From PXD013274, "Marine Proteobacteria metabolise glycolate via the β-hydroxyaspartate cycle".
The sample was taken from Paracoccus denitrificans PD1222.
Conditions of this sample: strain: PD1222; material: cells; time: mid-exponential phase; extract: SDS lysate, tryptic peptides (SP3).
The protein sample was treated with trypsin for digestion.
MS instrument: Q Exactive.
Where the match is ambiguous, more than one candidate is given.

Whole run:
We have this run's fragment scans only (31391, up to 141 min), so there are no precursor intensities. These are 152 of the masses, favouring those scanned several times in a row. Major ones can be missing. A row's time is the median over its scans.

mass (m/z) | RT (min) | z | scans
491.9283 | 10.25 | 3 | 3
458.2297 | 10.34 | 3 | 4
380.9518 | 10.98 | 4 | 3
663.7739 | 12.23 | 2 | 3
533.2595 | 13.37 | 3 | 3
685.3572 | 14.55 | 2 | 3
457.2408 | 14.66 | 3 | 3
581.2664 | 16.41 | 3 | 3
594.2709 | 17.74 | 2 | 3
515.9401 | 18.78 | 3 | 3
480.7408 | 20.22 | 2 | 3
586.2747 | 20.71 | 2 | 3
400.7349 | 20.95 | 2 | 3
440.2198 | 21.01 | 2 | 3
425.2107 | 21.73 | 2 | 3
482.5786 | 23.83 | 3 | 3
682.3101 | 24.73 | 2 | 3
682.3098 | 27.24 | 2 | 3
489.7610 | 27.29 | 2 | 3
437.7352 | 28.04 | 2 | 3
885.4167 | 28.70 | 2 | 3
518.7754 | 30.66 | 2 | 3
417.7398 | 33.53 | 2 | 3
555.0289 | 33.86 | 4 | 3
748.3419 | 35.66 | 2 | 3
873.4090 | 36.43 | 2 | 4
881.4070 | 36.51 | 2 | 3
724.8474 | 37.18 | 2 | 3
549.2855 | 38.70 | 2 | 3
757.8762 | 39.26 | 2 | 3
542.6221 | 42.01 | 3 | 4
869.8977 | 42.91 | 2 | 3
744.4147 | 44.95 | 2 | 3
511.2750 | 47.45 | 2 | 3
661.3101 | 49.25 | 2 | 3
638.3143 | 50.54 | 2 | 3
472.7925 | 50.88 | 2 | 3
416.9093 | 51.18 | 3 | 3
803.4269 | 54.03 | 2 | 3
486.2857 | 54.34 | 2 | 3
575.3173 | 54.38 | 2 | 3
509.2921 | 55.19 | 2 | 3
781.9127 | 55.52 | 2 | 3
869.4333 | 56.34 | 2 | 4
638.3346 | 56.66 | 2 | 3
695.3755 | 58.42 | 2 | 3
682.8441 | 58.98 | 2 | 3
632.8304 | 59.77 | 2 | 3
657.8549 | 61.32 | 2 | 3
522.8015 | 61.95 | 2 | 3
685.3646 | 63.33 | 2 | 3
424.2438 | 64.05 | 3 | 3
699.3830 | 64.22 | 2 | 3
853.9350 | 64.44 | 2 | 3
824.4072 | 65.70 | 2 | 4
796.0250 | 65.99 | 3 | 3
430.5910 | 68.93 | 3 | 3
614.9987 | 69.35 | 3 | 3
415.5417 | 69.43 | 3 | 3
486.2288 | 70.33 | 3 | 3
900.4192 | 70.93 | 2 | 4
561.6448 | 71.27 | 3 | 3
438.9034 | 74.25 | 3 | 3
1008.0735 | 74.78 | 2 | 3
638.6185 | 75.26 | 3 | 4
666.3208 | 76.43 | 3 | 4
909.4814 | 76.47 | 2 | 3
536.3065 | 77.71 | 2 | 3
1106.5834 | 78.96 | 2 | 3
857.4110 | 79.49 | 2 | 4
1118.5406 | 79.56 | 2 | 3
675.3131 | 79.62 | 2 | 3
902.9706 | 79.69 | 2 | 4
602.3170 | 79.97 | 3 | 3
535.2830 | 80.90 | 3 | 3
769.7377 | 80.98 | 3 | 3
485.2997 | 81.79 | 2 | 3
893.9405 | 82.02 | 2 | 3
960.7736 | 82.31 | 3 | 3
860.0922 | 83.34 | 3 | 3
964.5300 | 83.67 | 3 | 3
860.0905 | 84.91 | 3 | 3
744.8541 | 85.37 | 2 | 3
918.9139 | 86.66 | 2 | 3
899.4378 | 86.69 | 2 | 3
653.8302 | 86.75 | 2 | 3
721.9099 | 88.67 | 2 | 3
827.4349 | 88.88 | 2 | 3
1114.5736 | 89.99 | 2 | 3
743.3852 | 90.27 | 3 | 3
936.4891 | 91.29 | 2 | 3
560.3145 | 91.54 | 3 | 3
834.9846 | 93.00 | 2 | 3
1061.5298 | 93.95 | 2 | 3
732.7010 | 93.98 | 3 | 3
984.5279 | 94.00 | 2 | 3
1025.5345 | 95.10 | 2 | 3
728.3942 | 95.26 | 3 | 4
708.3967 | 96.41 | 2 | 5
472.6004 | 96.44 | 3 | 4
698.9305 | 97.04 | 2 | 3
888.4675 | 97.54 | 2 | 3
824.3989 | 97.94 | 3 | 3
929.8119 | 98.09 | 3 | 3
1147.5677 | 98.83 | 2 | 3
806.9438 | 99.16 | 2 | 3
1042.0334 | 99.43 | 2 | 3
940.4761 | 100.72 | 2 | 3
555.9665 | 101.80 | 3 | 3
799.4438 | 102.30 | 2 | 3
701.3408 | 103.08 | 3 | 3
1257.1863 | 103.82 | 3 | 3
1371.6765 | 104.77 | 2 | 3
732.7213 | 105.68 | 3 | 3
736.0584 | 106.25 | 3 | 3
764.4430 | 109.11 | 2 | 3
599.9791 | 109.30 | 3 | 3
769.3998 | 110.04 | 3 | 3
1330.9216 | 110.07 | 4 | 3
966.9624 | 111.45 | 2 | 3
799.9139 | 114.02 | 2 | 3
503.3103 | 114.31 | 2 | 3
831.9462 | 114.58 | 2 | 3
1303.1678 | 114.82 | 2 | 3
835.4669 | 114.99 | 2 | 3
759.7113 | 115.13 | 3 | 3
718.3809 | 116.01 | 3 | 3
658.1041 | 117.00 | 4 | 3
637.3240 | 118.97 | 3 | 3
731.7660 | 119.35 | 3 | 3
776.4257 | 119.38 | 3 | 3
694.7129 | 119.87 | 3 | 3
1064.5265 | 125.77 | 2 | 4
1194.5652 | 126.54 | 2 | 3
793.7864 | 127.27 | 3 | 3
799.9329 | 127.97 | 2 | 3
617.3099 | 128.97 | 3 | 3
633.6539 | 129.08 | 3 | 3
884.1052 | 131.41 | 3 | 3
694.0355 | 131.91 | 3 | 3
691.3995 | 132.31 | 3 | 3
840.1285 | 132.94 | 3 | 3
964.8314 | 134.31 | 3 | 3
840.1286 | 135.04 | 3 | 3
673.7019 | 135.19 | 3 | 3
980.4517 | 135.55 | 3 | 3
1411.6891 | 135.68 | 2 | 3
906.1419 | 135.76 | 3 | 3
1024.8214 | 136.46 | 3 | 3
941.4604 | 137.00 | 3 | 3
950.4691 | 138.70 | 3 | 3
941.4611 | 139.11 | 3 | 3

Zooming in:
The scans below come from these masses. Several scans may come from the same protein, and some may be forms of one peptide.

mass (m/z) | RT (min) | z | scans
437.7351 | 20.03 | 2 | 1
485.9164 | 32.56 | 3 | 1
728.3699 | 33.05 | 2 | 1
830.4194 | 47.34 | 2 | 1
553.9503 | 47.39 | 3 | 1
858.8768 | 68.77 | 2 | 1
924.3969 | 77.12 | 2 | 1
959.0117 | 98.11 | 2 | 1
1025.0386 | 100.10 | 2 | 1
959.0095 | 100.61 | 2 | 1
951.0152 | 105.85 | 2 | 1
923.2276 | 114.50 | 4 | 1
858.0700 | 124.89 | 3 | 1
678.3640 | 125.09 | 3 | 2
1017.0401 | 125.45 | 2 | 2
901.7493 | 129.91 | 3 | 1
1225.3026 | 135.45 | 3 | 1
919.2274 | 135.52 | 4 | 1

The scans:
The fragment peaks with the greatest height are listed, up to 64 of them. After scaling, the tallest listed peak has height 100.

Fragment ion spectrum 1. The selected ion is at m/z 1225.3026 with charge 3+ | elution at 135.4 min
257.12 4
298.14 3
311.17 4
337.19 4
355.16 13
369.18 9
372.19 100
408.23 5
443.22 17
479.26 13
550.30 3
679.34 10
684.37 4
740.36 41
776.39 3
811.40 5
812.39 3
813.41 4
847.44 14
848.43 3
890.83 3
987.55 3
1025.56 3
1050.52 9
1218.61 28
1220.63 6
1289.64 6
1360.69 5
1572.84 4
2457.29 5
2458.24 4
Labelled peaks:
y2-H2O: 257.12
int(PAE): 298.14
int(AAAP): 311.17
int(APAP): 337.19
y3-NH3: 355.16
int(APAE): 369.18
y3: 372.19
int(PAPAA): 408.23
y4: 443.22
int(PAPAAA): 479.26
y7: 740.36
y8: 811.40
b10: 987.55
y11: 1050.52
y13: 1218.61
b13: 1289.64
b14: 1360.69
b16: 1572.84
Ranking:
1) LPLSLSGFTAGMNALVEANKDLAAAPAPAAAPAEAPQQ (90%)

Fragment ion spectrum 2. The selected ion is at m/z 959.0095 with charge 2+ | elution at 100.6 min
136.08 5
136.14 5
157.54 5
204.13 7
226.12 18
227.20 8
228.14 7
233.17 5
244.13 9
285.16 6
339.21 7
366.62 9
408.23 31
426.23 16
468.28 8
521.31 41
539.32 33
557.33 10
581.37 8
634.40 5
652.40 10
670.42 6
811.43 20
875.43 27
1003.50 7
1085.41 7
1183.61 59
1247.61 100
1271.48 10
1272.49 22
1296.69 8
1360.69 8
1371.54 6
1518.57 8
Labelled peaks:
b3-H2O: 226.12
b3: 244.13
b4-H2O: 339.21
b5-H2O: 426.23
b6-H2O: 539.32
b6: 557.33
b7-H2O: 652.40
b7: 670.42
y7-CH4SO: 811.43
y7: 875.43
y9: 1003.50
y11-CH4SO: 1183.61
y11: 1247.61
y12: 1360.69
Ranking:
1) AATLSLLPFGAPQEQM[Oxidation]VK (90%)

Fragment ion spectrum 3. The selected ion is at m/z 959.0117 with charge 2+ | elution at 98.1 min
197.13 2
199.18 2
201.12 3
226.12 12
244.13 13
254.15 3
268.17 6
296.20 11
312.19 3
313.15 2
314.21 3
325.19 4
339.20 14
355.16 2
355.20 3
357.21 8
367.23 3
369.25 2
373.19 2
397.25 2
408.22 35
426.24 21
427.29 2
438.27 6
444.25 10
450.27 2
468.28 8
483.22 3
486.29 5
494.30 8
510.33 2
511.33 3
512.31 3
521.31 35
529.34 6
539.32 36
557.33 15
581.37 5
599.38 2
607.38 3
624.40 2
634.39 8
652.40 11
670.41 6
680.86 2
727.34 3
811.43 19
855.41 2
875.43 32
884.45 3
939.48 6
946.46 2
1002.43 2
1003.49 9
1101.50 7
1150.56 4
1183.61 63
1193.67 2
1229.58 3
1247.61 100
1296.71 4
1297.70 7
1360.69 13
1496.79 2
The same precursor as scan 2, but 3 min earlier. Shared peaks include that scan's b3, b6, b7, y7, y9, y11 and y12.
Labelled peaks:
int(LS): 201.12
b3-H2O: 226.12
b3: 244.13
int(LSL-H2O): 296.20
int(LSL): 314.21
b4-H2O: 339.20
b4: 357.21
int(PFGA): 373.19
b5-H2O: 426.24
int(LSLL): 427.29
b5: 444.25
int(PQEQ): 483.22
a6: 529.34
b6-H2O: 539.32
b6: 557.33
b7-H2O: 652.40
b7: 670.41
y12²⁺: 680.86
y7-CH4SO: 811.43
y7: 875.43
y8: 946.46
y9: 1003.49
y10: 1150.56
y11-CH4SO: 1183.61
y11: 1247.61
y12: 1360.69
Ranking:
1) AATLSLLPFGAPQEQM[Oxidation]VK (99%)

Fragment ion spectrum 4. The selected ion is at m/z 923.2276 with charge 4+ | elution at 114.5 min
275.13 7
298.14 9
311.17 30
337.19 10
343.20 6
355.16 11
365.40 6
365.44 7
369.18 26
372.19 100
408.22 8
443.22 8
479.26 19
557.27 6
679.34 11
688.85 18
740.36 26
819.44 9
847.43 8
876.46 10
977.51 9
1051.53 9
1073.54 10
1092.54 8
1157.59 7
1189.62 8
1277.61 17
Relative to scan 1, the neutral mass is about 16.00 Da heavier. Shared peaks include that scan's y3, y4 and y7.
Labelled peaks:
y2: 275.13
int(PAE): 298.14
int(AAAP): 311.17
int(APAP): 337.19
y3-NH3: 355.16
int(APAE): 369.18
y3: 372.19
int(PAPAA): 408.22
y4: 443.22
int(PAPAAA): 479.26
y7: 740.36
y22²⁺: 1051.53
b21²⁺: 1073.54
y23-NH3²⁺: 1092.54
y24²⁺: 1157.59
Ranking:
1) LPLSLSGFTAGM[Oxidation]NALVEANKDLAAAPAPAAAPAEAPQQ (60%)
2) another sequence or form (40%)

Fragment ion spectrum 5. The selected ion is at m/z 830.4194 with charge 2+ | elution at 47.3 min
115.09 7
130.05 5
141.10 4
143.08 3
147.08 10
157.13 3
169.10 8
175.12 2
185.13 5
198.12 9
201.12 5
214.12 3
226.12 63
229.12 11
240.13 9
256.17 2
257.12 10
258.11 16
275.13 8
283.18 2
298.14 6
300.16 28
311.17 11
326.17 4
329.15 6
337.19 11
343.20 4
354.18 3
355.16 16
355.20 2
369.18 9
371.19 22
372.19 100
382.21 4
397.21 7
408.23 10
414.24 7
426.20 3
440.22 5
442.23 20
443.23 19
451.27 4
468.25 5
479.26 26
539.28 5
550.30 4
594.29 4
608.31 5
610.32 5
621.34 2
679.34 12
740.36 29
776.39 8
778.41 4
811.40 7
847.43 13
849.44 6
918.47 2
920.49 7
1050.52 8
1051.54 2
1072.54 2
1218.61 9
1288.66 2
Relative to scan 1, the neutral mass is about 2014.06 Da lighter. Shared peaks include that scan's y3, y4, y7, y8, y11 and y13.
Labelled peaks:
int(AA-CO): 115.09
y1-NH3: 130.05
int(AP-CO): 141.10
int(AA): 143.08
y1: 147.08
int(LA-CO): 157.13
int(AP): 169.10
int(LA): 185.13
int(PQ-CO): 198.12
a2: 201.12
int(AAA): 214.12
int(PQ): 226.12
b2: 229.12
int(AAP): 240.13
int(LAA): 256.17
y2-H2O: 257.12
y2-NH3: 258.11
y2: 275.13
int(PAE): 298.14
b3: 300.16
int(AAAP): 311.17
int(APAP): 337.19
a4: 343.20
y3-H2O: 354.18
y3-NH3: 355.16
int(APAE): 369.18
b4: 371.19
y3: 372.19
int(PAPAA): 408.23
a5: 414.24
y4-NH3: 426.20
b5: 442.23
y4: 443.23
int(PAPAAA): 479.26
b6: 539.28
int(PAEAPQ): 594.29
b7: 610.32
y7: 740.36
b9: 778.41
y8: 811.40
b10: 849.44
b11: 920.49
y11: 1050.52
y13: 1218.61
b15: 1288.66
Ranking:
1) DLAAAPAPAAAPAEAPQQ (99%)

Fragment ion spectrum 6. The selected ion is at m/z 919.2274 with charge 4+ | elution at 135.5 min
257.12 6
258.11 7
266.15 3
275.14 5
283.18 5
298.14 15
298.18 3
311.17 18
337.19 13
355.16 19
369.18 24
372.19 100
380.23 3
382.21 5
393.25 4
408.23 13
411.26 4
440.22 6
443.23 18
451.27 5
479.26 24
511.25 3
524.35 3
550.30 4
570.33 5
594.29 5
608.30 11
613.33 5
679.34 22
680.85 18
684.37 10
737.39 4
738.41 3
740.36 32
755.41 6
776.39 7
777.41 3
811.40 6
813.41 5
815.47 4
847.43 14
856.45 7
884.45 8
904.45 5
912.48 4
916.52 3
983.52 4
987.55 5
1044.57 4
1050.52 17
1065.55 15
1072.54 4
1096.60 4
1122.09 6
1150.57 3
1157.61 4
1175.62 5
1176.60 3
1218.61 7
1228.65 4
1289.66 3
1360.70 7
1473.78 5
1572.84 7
The same neutral mass as scan 1, in a different charge state and at about the same time. The peaks in common include scan 1's b14, b16, y3, y4, y7, y8, y11 and y13.
Labelled peaks:
y2-H2O: 257.12
y2-NH3: 258.11
int(PAP): 266.15
y2: 275.14
int(PAE): 298.14
int(PLS): 298.18
int(AAAP): 311.17
int(APAP): 337.19
y3-NH3: 355.16
int(APAE): 369.18
y3: 372.19
b4-H2O: 393.25
int(PAPAA): 408.23
b4: 411.26
y4: 443.23
int(PAPAAA): 479.26
b5: 524.35
int(PAEAPQ): 594.29
y7: 740.36
y8: 811.40
b8: 815.47
b9: 916.52
b10: 987.55
b11: 1044.57
y11: 1050.52
b21²⁺: 1065.55
b22²⁺: 1122.09
b23²⁺: 1157.61
b12: 1175.62
y13: 1218.61
b25²⁺: 1228.65
b13: 1289.66
b14: 1360.70
b15: 1473.78
b16: 1572.84
Ranking:
1) LPLSLSGFTAGMNALVEANKDLAAAPAPAAAPAEAPQQ (99%)

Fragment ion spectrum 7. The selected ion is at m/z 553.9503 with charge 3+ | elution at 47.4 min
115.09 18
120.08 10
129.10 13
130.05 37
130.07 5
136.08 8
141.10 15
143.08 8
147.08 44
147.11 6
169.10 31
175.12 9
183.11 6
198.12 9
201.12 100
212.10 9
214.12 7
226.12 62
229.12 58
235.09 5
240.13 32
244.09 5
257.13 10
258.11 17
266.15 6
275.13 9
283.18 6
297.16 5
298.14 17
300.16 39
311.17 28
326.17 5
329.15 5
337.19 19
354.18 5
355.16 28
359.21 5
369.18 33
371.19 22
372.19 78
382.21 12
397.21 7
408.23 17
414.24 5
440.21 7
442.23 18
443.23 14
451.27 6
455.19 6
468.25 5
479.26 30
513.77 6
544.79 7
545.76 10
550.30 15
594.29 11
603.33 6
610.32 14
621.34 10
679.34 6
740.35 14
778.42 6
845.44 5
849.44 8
Same neutral mass as scan 5, in a different charge state and at about the same time. Shared peaks include that scan's b7, b9, b10, y1, y2, y3, y4 and y7.
Labelled peaks:
int(AA-CO): 115.09
y1-NH3: 130.05
int(AP-CO): 141.10
int(AA): 143.08
y1: 147.08
int(AP): 169.10
int(PQ-CO): 198.12
a2: 201.12
int(AAA): 214.12
int(PQ): 226.12
b2: 229.12
int(AAP): 240.13
y2-H2O: 257.13
y2-NH3: 258.11
int(PAP): 266.15
y2: 275.13
int(APQ): 297.16
int(PAE): 298.14
b3: 300.16
int(AAAP): 311.17
int(APAP): 337.19
y3-NH3: 355.16
int(APAE): 369.18
b4: 371.19
y3: 372.19
int(PAPAA): 408.23
a5: 414.24
b5: 442.23
y4: 443.23
int(PAPAAA): 479.26
int(PAEAPQ): 594.29
b7: 610.32
y7: 740.35
b9: 778.42
b10: 849.44
Ranking:
1) DLAAAPAPAAAPAEAPQQ (99%)

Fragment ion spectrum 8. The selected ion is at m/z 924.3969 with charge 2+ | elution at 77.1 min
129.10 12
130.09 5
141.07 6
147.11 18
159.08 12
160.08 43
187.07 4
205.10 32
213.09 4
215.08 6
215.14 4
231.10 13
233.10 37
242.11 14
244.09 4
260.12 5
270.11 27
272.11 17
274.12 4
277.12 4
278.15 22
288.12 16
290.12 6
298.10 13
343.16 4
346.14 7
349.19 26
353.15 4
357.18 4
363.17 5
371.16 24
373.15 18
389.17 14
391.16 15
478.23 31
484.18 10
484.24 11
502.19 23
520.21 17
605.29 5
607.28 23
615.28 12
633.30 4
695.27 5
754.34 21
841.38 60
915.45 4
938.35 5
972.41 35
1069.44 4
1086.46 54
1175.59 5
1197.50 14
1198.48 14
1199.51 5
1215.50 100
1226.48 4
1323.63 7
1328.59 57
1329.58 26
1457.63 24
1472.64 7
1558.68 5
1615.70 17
Labelled peaks:
y1-H2O: 129.10
y1-NH3: 130.09
int(TG-H2O): 141.07
y1: 147.11
int(TG): 159.08
a2: 205.10
int(TE-H2O): 213.09
b2-H2O: 215.08
int(TE): 231.10
b2: 233.10
int(TGT-H2O): 242.11
int(EN): 244.09
int(TGT): 260.12
int(GTE-H2O): 270.11
b3-H2O: 272.11
int(FE): 277.12
y2: 278.15
int(GTE): 288.12
b3: 290.12
y3: 349.19
int(IEN): 357.18
a4: 363.17
b4-H2O: 373.15
int(TGTE): 389.17
b4: 391.16
y4: 478.23
b5-H2O: 502.19
b5: 520.21
a6: 605.29
y5: 607.28
b6-H2O: 615.28
b6: 633.30
y6: 754.34
y7: 841.38
y8: 972.41
y9-NH3: 1069.44
y9: 1086.46
y10-H2O: 1197.50
y10-NH3: 1198.48
y10: 1215.50
y11: 1328.59
y12: 1457.63
y13: 1558.68
y14: 1615.70
Ranking:
1) MTGTEIENMSFEEAMK (99%)

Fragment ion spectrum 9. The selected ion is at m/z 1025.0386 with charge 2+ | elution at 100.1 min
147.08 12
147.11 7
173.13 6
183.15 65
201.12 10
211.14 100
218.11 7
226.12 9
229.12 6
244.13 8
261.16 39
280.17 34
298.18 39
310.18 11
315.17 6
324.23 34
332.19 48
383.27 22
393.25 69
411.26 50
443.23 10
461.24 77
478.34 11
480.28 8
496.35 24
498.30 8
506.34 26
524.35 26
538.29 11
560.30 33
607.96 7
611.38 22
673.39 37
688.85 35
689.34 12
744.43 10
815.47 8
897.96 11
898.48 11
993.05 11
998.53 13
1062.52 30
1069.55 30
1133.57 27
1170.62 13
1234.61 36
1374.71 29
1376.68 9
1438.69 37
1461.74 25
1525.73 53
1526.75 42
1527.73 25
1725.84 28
Against scan 6, the neutral mass is about 1624.82 Da lighter. The peaks in common include that scan's b4, b5 and b8.
Labelled peaks:
y1: 147.11
int(LS-CO): 173.13
a2: 183.15
int(LS): 201.12
b2: 211.14
int(VE): 229.12
y2-NH3: 244.13
y2: 261.16
int(PLS-H2O): 280.17
int(PLS): 298.18
y3-NH3: 315.17
b3: 324.23
y3: 332.19
a4: 383.27
b4-H2O: 393.25
b4: 411.26
y4-H2O: 443.23
y4: 461.24
a5: 496.35
int(PLSLS): 498.30
b5-H2O: 506.34
b5: 524.35
y5: 560.30
b6: 611.38
y6: 673.39
y7: 744.43
b8: 815.47
y10-CH4SO: 998.53
y10: 1062.52
y11: 1133.57
y12: 1234.61
y14-CH4SO: 1374.71
b14: 1376.68
y14: 1438.69
y15-CH4SO: 1461.74
y15: 1525.73
y17: 1725.84
Ranking:
1) LPLSLSGFTAGM[Oxidation]NALVEANK (99%)

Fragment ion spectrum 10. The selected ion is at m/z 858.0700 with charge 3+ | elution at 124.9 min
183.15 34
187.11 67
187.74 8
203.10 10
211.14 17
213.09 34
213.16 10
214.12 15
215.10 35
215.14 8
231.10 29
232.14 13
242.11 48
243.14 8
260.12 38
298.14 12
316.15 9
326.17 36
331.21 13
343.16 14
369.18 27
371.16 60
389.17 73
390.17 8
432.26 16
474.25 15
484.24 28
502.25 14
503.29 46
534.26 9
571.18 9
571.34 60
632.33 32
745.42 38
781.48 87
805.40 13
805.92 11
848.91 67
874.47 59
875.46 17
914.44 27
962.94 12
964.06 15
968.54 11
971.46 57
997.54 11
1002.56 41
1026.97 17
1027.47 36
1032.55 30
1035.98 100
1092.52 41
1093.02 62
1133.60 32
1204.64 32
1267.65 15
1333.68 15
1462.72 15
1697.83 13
Labelled peaks:
int(TE-CO): 203.10
int(TE-H2O): 213.09
int(EI-CO): 215.14
int(TE): 231.10
y2: 232.14
b3-H2O: 242.11
int(EI): 243.14
b3: 260.12
y3: 331.21
b4-H2O: 371.16
b4: 389.17
y4: 432.26
a5: 474.25
b5-H2O: 484.24
b5: 502.25
y5: 503.29
y6: 632.33
y7: 745.42
y14²⁺: 805.40
y15²⁺: 848.91
y8: 874.47
y16²⁺: 914.44
y17-NH3²⁺: 962.94
y17²⁺: 971.46
y9: 1002.56
y18-H2O²⁺: 1026.97
y18-NH3²⁺: 1027.47
y18²⁺: 1035.98
y19²⁺: 1092.52
y19²⁺ M+1: 1093.02
y10: 1133.60
y11: 1204.64
y12: 1333.68
y13: 1462.72
Ranking:
1) TGTEIENMSFEEAMKELEATVGR (99%)

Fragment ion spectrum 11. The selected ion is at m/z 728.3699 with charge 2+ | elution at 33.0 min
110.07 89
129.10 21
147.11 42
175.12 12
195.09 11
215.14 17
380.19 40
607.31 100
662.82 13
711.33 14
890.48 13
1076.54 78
Labelled peaks:
H immonium: 110.07
y1-H2O: 129.10
y1: 147.11
int(HG): 195.09
a2: 215.14
b3: 380.19
y11²⁺: 607.31
y8: 890.48
y10: 1076.54
Ranking:
1) LEHGEATLEESIK (90%)

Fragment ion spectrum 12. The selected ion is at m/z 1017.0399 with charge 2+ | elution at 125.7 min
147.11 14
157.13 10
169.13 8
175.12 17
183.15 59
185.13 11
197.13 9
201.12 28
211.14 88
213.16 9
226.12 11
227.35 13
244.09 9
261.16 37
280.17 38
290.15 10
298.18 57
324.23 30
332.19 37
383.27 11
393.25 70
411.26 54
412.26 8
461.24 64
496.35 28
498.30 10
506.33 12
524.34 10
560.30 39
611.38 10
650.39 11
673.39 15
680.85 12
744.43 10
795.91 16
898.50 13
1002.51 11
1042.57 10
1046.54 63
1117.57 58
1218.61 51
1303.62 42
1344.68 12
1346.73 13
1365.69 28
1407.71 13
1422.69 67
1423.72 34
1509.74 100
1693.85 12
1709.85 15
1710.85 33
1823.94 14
Relative to scan 9, the neutral mass is about 16.00 Da lighter. The peaks in common include that scan's b6, y1, y2, y3, y4, y5, y6 and y7. Shifted by that mass: scan 9's y10 to 1046.54, y11 to 1117.57, y12 to 1218.61, y14 to 1422.69, y15 to 1509.74.
Labelled peaks:
y1: 147.11
int(AL-CO): 157.13
a2: 183.15
int(AL): 185.13
int(LS): 201.12
b2: 211.14
int(LV): 213.16
y2: 261.16
int(PLS-H2O): 280.17
int(PLS): 298.18
b3: 324.23
y3: 332.19
a4: 383.27
b4-H2O: 393.25
b4: 411.26
y4: 461.24
a5: 496.35
int(PLSLS): 498.30
b5-H2O: 506.33
b5: 524.34
y5: 560.30
b6: 611.38
b7-H2O: 650.39
y6: 673.39
y7: 744.43
b9-H2O: 898.50
y10: 1046.54
y11: 1117.57
y12: 1218.61
y13: 1365.69
y14: 1422.69
y15: 1509.74
y17: 1709.85
Ranking:
1) LPLSLSGFTAGMNALVEANK (99%)

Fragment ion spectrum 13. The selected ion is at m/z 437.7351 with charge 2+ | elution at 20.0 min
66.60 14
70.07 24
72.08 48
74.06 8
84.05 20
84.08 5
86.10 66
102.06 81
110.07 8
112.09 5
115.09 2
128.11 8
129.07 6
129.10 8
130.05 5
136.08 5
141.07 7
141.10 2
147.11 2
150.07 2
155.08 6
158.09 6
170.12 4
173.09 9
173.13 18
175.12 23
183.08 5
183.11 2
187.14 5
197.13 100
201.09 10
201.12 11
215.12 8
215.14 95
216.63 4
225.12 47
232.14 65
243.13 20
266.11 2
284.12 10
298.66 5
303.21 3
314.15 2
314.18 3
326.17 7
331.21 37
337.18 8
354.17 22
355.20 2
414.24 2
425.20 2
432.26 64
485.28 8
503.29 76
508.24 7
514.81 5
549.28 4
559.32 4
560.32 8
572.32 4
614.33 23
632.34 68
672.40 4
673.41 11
Relative to scan 10, the neutral mass is about 1697.73 Da lighter. The peaks in common include scan 10's y2, y3, y4, y5 and y6.
Labelled peaks:
V immonium: 72.08
T immonium: 74.06
E-H2O immonium: 84.05
L/I immonium: 86.10
a1: 102.06
R-NH3 immonium: 112.09
int(AT-H2O): 155.08
y1-NH3: 158.09
int(AT): 173.09
int(TV-CO): 173.13
y1: 175.12
int(EA-H2O): 183.08
int(TV-H2O): 183.11
int(EA): 201.09
int(TV): 201.12
y2-NH3: 215.12
a2: 215.14
y4²⁺: 216.63
b2-H2O: 225.12
y2: 232.14
b2: 243.13
y3-NH3: 314.18
y3: 331.21
b3-H2O: 354.17
y4-H2O: 414.24
b4-H2O: 425.20
y4: 432.26
y5-H2O: 485.28
y5: 503.29
y6-H2O: 614.33
y6: 632.34
Ranking:
1) ELEATVGR (99%)

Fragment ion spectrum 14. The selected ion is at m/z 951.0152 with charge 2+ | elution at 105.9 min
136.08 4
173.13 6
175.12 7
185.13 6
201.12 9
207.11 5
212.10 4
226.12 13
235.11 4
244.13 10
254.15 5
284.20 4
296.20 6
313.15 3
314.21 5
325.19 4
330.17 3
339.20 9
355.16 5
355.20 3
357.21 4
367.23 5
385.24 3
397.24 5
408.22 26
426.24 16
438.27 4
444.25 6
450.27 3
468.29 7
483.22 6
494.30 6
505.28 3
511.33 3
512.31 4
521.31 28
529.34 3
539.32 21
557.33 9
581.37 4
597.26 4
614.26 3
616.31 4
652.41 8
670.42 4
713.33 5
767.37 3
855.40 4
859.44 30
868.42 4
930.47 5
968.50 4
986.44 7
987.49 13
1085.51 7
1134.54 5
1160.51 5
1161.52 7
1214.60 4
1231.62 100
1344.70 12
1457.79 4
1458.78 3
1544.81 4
Compared with scan 2, the neutral mass is about 15.99 Da lighter. Recurring here: scan 2's b3, b6 and b7. Shifted by that mass: that scan's y7 to 859.44, y9 to 987.49, y11 to 1231.62, y12 to 1344.70.
Labelled peaks:
int(LS-CO): 173.13
int(LS): 201.12
b3-H2O: 226.12
b3: 244.13
int(LSL-H2O): 296.20
int(LSL): 314.21
b4-H2O: 339.20
int(PQE): 355.16
b4: 357.21
b5-H2O: 426.24
b5: 444.25
int(PQEQ): 483.22
y4: 505.28
a6: 529.34
b6-H2O: 539.32
b6: 557.33
int(PQEQM): 614.26
y11²⁺: 616.31
b7-H2O: 652.41
b7: 670.42
int(PQEQMV): 713.33
y7: 859.44
y8: 930.47
y9: 987.49
y11-NH3: 1214.60
y11: 1231.62
y12: 1344.70
y13: 1457.79
y14: 1544.81
Ranking:
1) AATLSLLPFGAPQEQMVK (99%)

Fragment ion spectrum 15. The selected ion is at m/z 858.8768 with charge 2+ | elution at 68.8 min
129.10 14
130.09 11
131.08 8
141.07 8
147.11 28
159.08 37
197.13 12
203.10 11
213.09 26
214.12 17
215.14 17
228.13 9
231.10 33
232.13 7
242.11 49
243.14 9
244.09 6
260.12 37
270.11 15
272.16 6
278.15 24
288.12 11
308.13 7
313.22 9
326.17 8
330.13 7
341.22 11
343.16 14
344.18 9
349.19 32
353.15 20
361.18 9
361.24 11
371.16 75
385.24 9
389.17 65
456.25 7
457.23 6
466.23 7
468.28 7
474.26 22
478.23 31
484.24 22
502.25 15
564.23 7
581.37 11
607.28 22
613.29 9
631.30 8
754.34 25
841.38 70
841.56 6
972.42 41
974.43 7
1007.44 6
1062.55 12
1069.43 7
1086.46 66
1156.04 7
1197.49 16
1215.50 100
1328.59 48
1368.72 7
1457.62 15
Compared with scan 8, this peptide measures about 131.04 Da lighter. Recurring here: scan 8's y5, y6, y7, y8, y9, y10, y11 and y12. Shifted by that mass: that scan's b3 to 159.08 (b2 here), b4 to 260.12 (b3 here), b5 to 389.17 (b4 here), b6 to 502.25 (b5 here).
Labelled peaks:
y1-H2O: 129.10
y1-NH3: 130.09
a2: 131.08
b2-H2O: 141.07
y1: 147.11
b2: 159.08
int(TE-CO): 203.10
int(TE-H2O): 213.09
int(EI-CO): 215.14
int(TE): 231.10
a3: 232.13
b3-H2O: 242.11
int(EI): 243.14
int(EN): 244.09
b3: 260.12
int(GTE-H2O): 270.11
y2: 278.15
int(GTE): 288.12
int(TEI-H2O): 326.17
int(EEA): 330.13
int(TEI): 344.18
y3: 349.19
a4: 361.18
b4-H2O: 371.16
b4: 389.17
a5: 474.26
y4: 478.23
b5-H2O: 484.24
b5: 502.25
y5: 607.28
b6-H2O: 613.29
b6: 631.30
y6: 754.34
y7: 841.38
y8: 972.42
y9-NH3: 1069.43
y9: 1086.46
y10-H2O: 1197.49
y10: 1215.50
y11: 1328.59
y12: 1457.62
Ranking:
1) TGTEIENMSFEEAMK (99%)

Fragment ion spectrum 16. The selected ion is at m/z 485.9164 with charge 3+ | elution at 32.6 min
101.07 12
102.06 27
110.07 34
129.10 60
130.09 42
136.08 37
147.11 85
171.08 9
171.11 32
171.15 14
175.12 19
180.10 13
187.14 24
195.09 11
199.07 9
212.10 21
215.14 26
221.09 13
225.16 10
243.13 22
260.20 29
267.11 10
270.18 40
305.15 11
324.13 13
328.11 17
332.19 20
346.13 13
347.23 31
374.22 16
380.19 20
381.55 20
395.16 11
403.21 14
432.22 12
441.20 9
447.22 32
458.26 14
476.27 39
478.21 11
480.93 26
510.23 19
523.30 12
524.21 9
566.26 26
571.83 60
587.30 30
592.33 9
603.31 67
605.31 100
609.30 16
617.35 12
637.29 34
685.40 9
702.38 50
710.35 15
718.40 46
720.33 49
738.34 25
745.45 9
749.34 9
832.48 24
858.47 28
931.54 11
Labelled peaks:
E immonium: 102.06
H immonium: 110.07
y1-H2O: 129.10
y1-NH3: 130.09
y1: 147.11
int(HG): 195.09
a2: 215.14
b2: 243.13
y2: 260.20
int(EH): 267.11
int(EHG): 324.13
int(EES-H2O): 328.11
int(EES): 346.13
y3: 347.23
b3: 380.19
y4-H2O: 458.26
y4: 476.27
b5: 566.26
y5-H2O: 587.30
y5: 605.31
a6: 609.30
b6: 637.29
a7: 710.35
y6: 718.40
b7-H2O: 720.33
b7: 738.34
Ranking:
1) LEHGEATLEESIK (99%)

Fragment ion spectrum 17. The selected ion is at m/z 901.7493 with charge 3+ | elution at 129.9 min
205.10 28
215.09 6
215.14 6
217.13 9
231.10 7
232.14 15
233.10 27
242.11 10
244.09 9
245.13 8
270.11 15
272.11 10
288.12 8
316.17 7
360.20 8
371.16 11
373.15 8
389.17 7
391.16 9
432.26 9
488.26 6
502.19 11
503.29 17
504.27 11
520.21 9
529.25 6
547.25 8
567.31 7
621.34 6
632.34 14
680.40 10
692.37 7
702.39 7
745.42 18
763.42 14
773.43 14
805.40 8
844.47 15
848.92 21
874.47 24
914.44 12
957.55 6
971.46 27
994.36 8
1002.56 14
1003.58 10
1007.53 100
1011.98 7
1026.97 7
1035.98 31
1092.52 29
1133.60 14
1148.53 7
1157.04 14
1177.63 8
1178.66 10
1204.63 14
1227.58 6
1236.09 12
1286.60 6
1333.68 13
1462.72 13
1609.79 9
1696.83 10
Against scan 10, this peptide measures about 131.04 Da heavier. Recurring here: that scan's y12, y13, y14²⁺, y15²⁺, y16²⁺, y17²⁺, y18²⁺ and y19²⁺. Shifted by that mass: scan 10's b3 to 391.16 (b4 here), b4 to 520.21 (b5 here).
Labelled peaks:
a2: 205.10
b2-H2O: 215.09
int(TE): 231.10
y2: 232.14
b2: 233.10
int(EN): 244.09
int(GTE-H2O): 270.11
b3-H2O: 272.11
int(GTE): 288.12
b4-H2O: 373.15
int(TGTE): 389.17
b4: 391.16
y4: 432.26
b5-H2O: 502.19
y5: 503.29
b5: 520.21
y10²⁺: 567.31
y6: 632.34
y7: 745.42
y14²⁺: 805.40
y15²⁺: 848.92
y8: 874.47
y16²⁺: 914.44
y17²⁺: 971.46
y9: 1002.56
y18-H2O²⁺: 1026.97
y18²⁺: 1035.98
y19²⁺: 1092.52
y10: 1133.60
y20-NH3²⁺: 1148.53
y20²⁺: 1157.04
y11: 1204.63
y22²⁺: 1236.09
y23²⁺: 1286.60
y12: 1333.68
y13: 1462.72
y14: 1609.79
y15: 1696.83
Ranking:
1) MTGTEIENMSFEEAMKELEATVGR (99%)

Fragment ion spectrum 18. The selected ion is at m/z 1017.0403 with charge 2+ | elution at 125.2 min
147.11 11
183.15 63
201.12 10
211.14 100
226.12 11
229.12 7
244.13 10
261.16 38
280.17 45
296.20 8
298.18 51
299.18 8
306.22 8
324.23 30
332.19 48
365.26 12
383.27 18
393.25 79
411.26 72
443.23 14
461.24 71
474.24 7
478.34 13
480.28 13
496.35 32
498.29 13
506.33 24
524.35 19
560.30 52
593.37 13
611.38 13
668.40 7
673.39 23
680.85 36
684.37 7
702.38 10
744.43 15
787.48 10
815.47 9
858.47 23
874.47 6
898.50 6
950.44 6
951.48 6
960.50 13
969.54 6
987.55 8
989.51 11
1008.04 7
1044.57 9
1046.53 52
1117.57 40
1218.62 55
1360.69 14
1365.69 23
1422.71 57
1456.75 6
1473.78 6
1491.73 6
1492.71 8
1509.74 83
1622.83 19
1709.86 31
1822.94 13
The same precursor as scan 12. Recurring here: scan 12's y7, y10, y11, y12, y13, y14, y15 and y17.
Labelled peaks:
y1: 147.11
a2: 183.15
int(LS): 201.12
b2: 211.14
int(VE): 229.12
y2-NH3: 244.13
y2: 261.16
int(PLS-H2O): 280.17
int(PLS): 298.18
b3-H2O: 306.22
b3: 324.23
y3: 332.19
a4: 383.27
b4-H2O: 393.25
b4: 411.26
y4-H2O: 443.23
y4: 461.24
a5: 496.35
int(PLSLS): 498.29
b5-H2O: 506.33
b5: 524.35
y5: 560.30
b6-H2O: 593.37
b6: 611.38
b7: 668.40
y6: 673.39
y7: 744.43
a8: 787.48
b8: 815.47
y8: 858.47
b9-H2O: 898.50
y19²⁺: 960.50
b10-H2O: 969.54
b10: 987.55
y9: 989.51
precursor-H2O²⁺: 1008.04
b11: 1044.57
y10: 1046.53
y11: 1117.57
y12: 1218.62
b14: 1360.69
y13: 1365.69
y14: 1422.71
b15-NH3: 1456.75
b15: 1473.78
y15-H2O: 1491.73
y15-NH3: 1492.71
y15: 1509.74
y16: 1622.83
y17: 1709.86
y18: 1822.94
Ranking:
1) LPLSLSGFTAGMNALVEANK (99%)

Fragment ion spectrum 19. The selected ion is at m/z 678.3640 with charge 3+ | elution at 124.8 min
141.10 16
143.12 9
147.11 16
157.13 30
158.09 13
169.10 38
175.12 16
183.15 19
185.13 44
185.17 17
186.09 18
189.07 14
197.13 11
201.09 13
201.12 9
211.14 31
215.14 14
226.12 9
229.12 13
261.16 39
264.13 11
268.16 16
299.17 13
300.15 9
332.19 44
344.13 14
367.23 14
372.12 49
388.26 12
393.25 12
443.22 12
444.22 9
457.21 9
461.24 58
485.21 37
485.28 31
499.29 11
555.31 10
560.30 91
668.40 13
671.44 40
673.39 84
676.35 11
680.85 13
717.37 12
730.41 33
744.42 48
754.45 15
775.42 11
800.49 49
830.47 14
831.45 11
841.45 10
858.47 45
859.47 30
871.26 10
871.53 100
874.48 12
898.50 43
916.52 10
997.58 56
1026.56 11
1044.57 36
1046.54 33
Same neutral mass as scan 18, in a different charge state and at about the same time. Recurring here: that scan's y2, y3, y4, y5, y6, y7, y8 and y10.
Labelled peaks:
y1: 147.11
int(AL-CO): 157.13
int(NA-CO): 158.09
a2: 183.15
int(AL): 185.13
int(NA): 186.09
int(GM): 189.07
int(EA): 201.09
int(LS): 201.12
b2: 211.14
int(VE): 229.12
y2: 261.16
int(NAL): 299.17
int(VEA): 300.15
y3: 332.19
b4-H2O: 393.25
y4-H2O: 443.22
y4: 461.24
y5: 560.30
b7: 668.40
y6: 673.39
y7: 744.42
y8-NH3: 841.45
y8: 858.47
b9-H2O: 898.50
b9: 916.52
b11-H2O: 1026.56
b11: 1044.57
y10: 1046.54
Ranking:
1) LPLSLSGFTAGMNALVEANK (99%)

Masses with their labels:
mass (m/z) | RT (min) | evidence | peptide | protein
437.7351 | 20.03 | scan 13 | ELEATVGR | xseB
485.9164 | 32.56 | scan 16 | LEHGEATLEESIK | xseB
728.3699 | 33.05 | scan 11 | LEHGEATLEESIK | xseB
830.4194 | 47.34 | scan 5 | DLAAAPAPAAAPAEAPQQ | Invasion associated locus B family protein (A1B1T8)
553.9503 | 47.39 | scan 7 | DLAAAPAPAAAPAEAPQQ | Invasion associated locus B family protein (A1B1T8)
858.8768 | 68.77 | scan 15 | TGTEIENMSFEEAMK | xseB
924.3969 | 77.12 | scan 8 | MTGTEIENMSFEEAMK | xseB
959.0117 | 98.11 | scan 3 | AATLSLLPFGAPQEQM[Oxidation]VK | Invasion associated locus B family protein (A1B1T8)
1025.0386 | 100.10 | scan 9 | LPLSLSGFTAGM[Oxidation]NALVEANK | Invasion associated locus B family protein (A1B1T8)
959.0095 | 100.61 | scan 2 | AATLSLLPFGAPQEQM[Oxidation]VK | Invasion associated locus B family protein (A1B1T8)
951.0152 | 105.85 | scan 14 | AATLSLLPFGAPQEQMVK | Invasion associated locus B family protein (A1B1T8)
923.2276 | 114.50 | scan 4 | LPLSLSGFTAGM[Oxidation]NALVEANKDLAAAPAPAAAPAEAPQQ (uncertain) | Invasion associated locus B family protein (A1B1T8), if the peptide is right
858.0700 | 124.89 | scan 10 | TGTEIENMSFEEAMKELEATVGR | xseB
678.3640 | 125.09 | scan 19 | LPLSLSGFTAGMNALVEANK | Invasion associated locus B family protein (A1B1T8)
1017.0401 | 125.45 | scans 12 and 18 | LPLSLSGFTAGMNALVEANK | Invasion associated locus B family protein (A1B1T8)
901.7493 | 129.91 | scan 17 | MTGTEIENMSFEEAMKELEATVGR | xseB
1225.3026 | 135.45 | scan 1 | LPLSLSGFTAGMNALVEANKDLAAAPAPAAAPAEAPQQ | Invasion associated locus B family protein (A1B1T8)
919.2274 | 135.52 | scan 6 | LPLSLSGFTAGMNALVEANKDLAAAPAPAAAPAEAPQQ | Invasion associated locus B family protein (A1B1T8)

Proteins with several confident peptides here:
- Scans 1, 2, 3, 5, 6, 7, 9, 12, 14, 18 and 19: 4 peptides of Invasion associated locus B family protein (Pden_1381, A1B1T8). These scans cover residues 207-262 of its 262 residues. Scan 4 may belong here too.
- Scans 8, 10, 11, 13, 15, 16 and 17: 6 peptides of Exodeoxyribonuclease 7 small subunit (xseB, A1AZ18). These scans cover residues 1-37 of its 80 residues.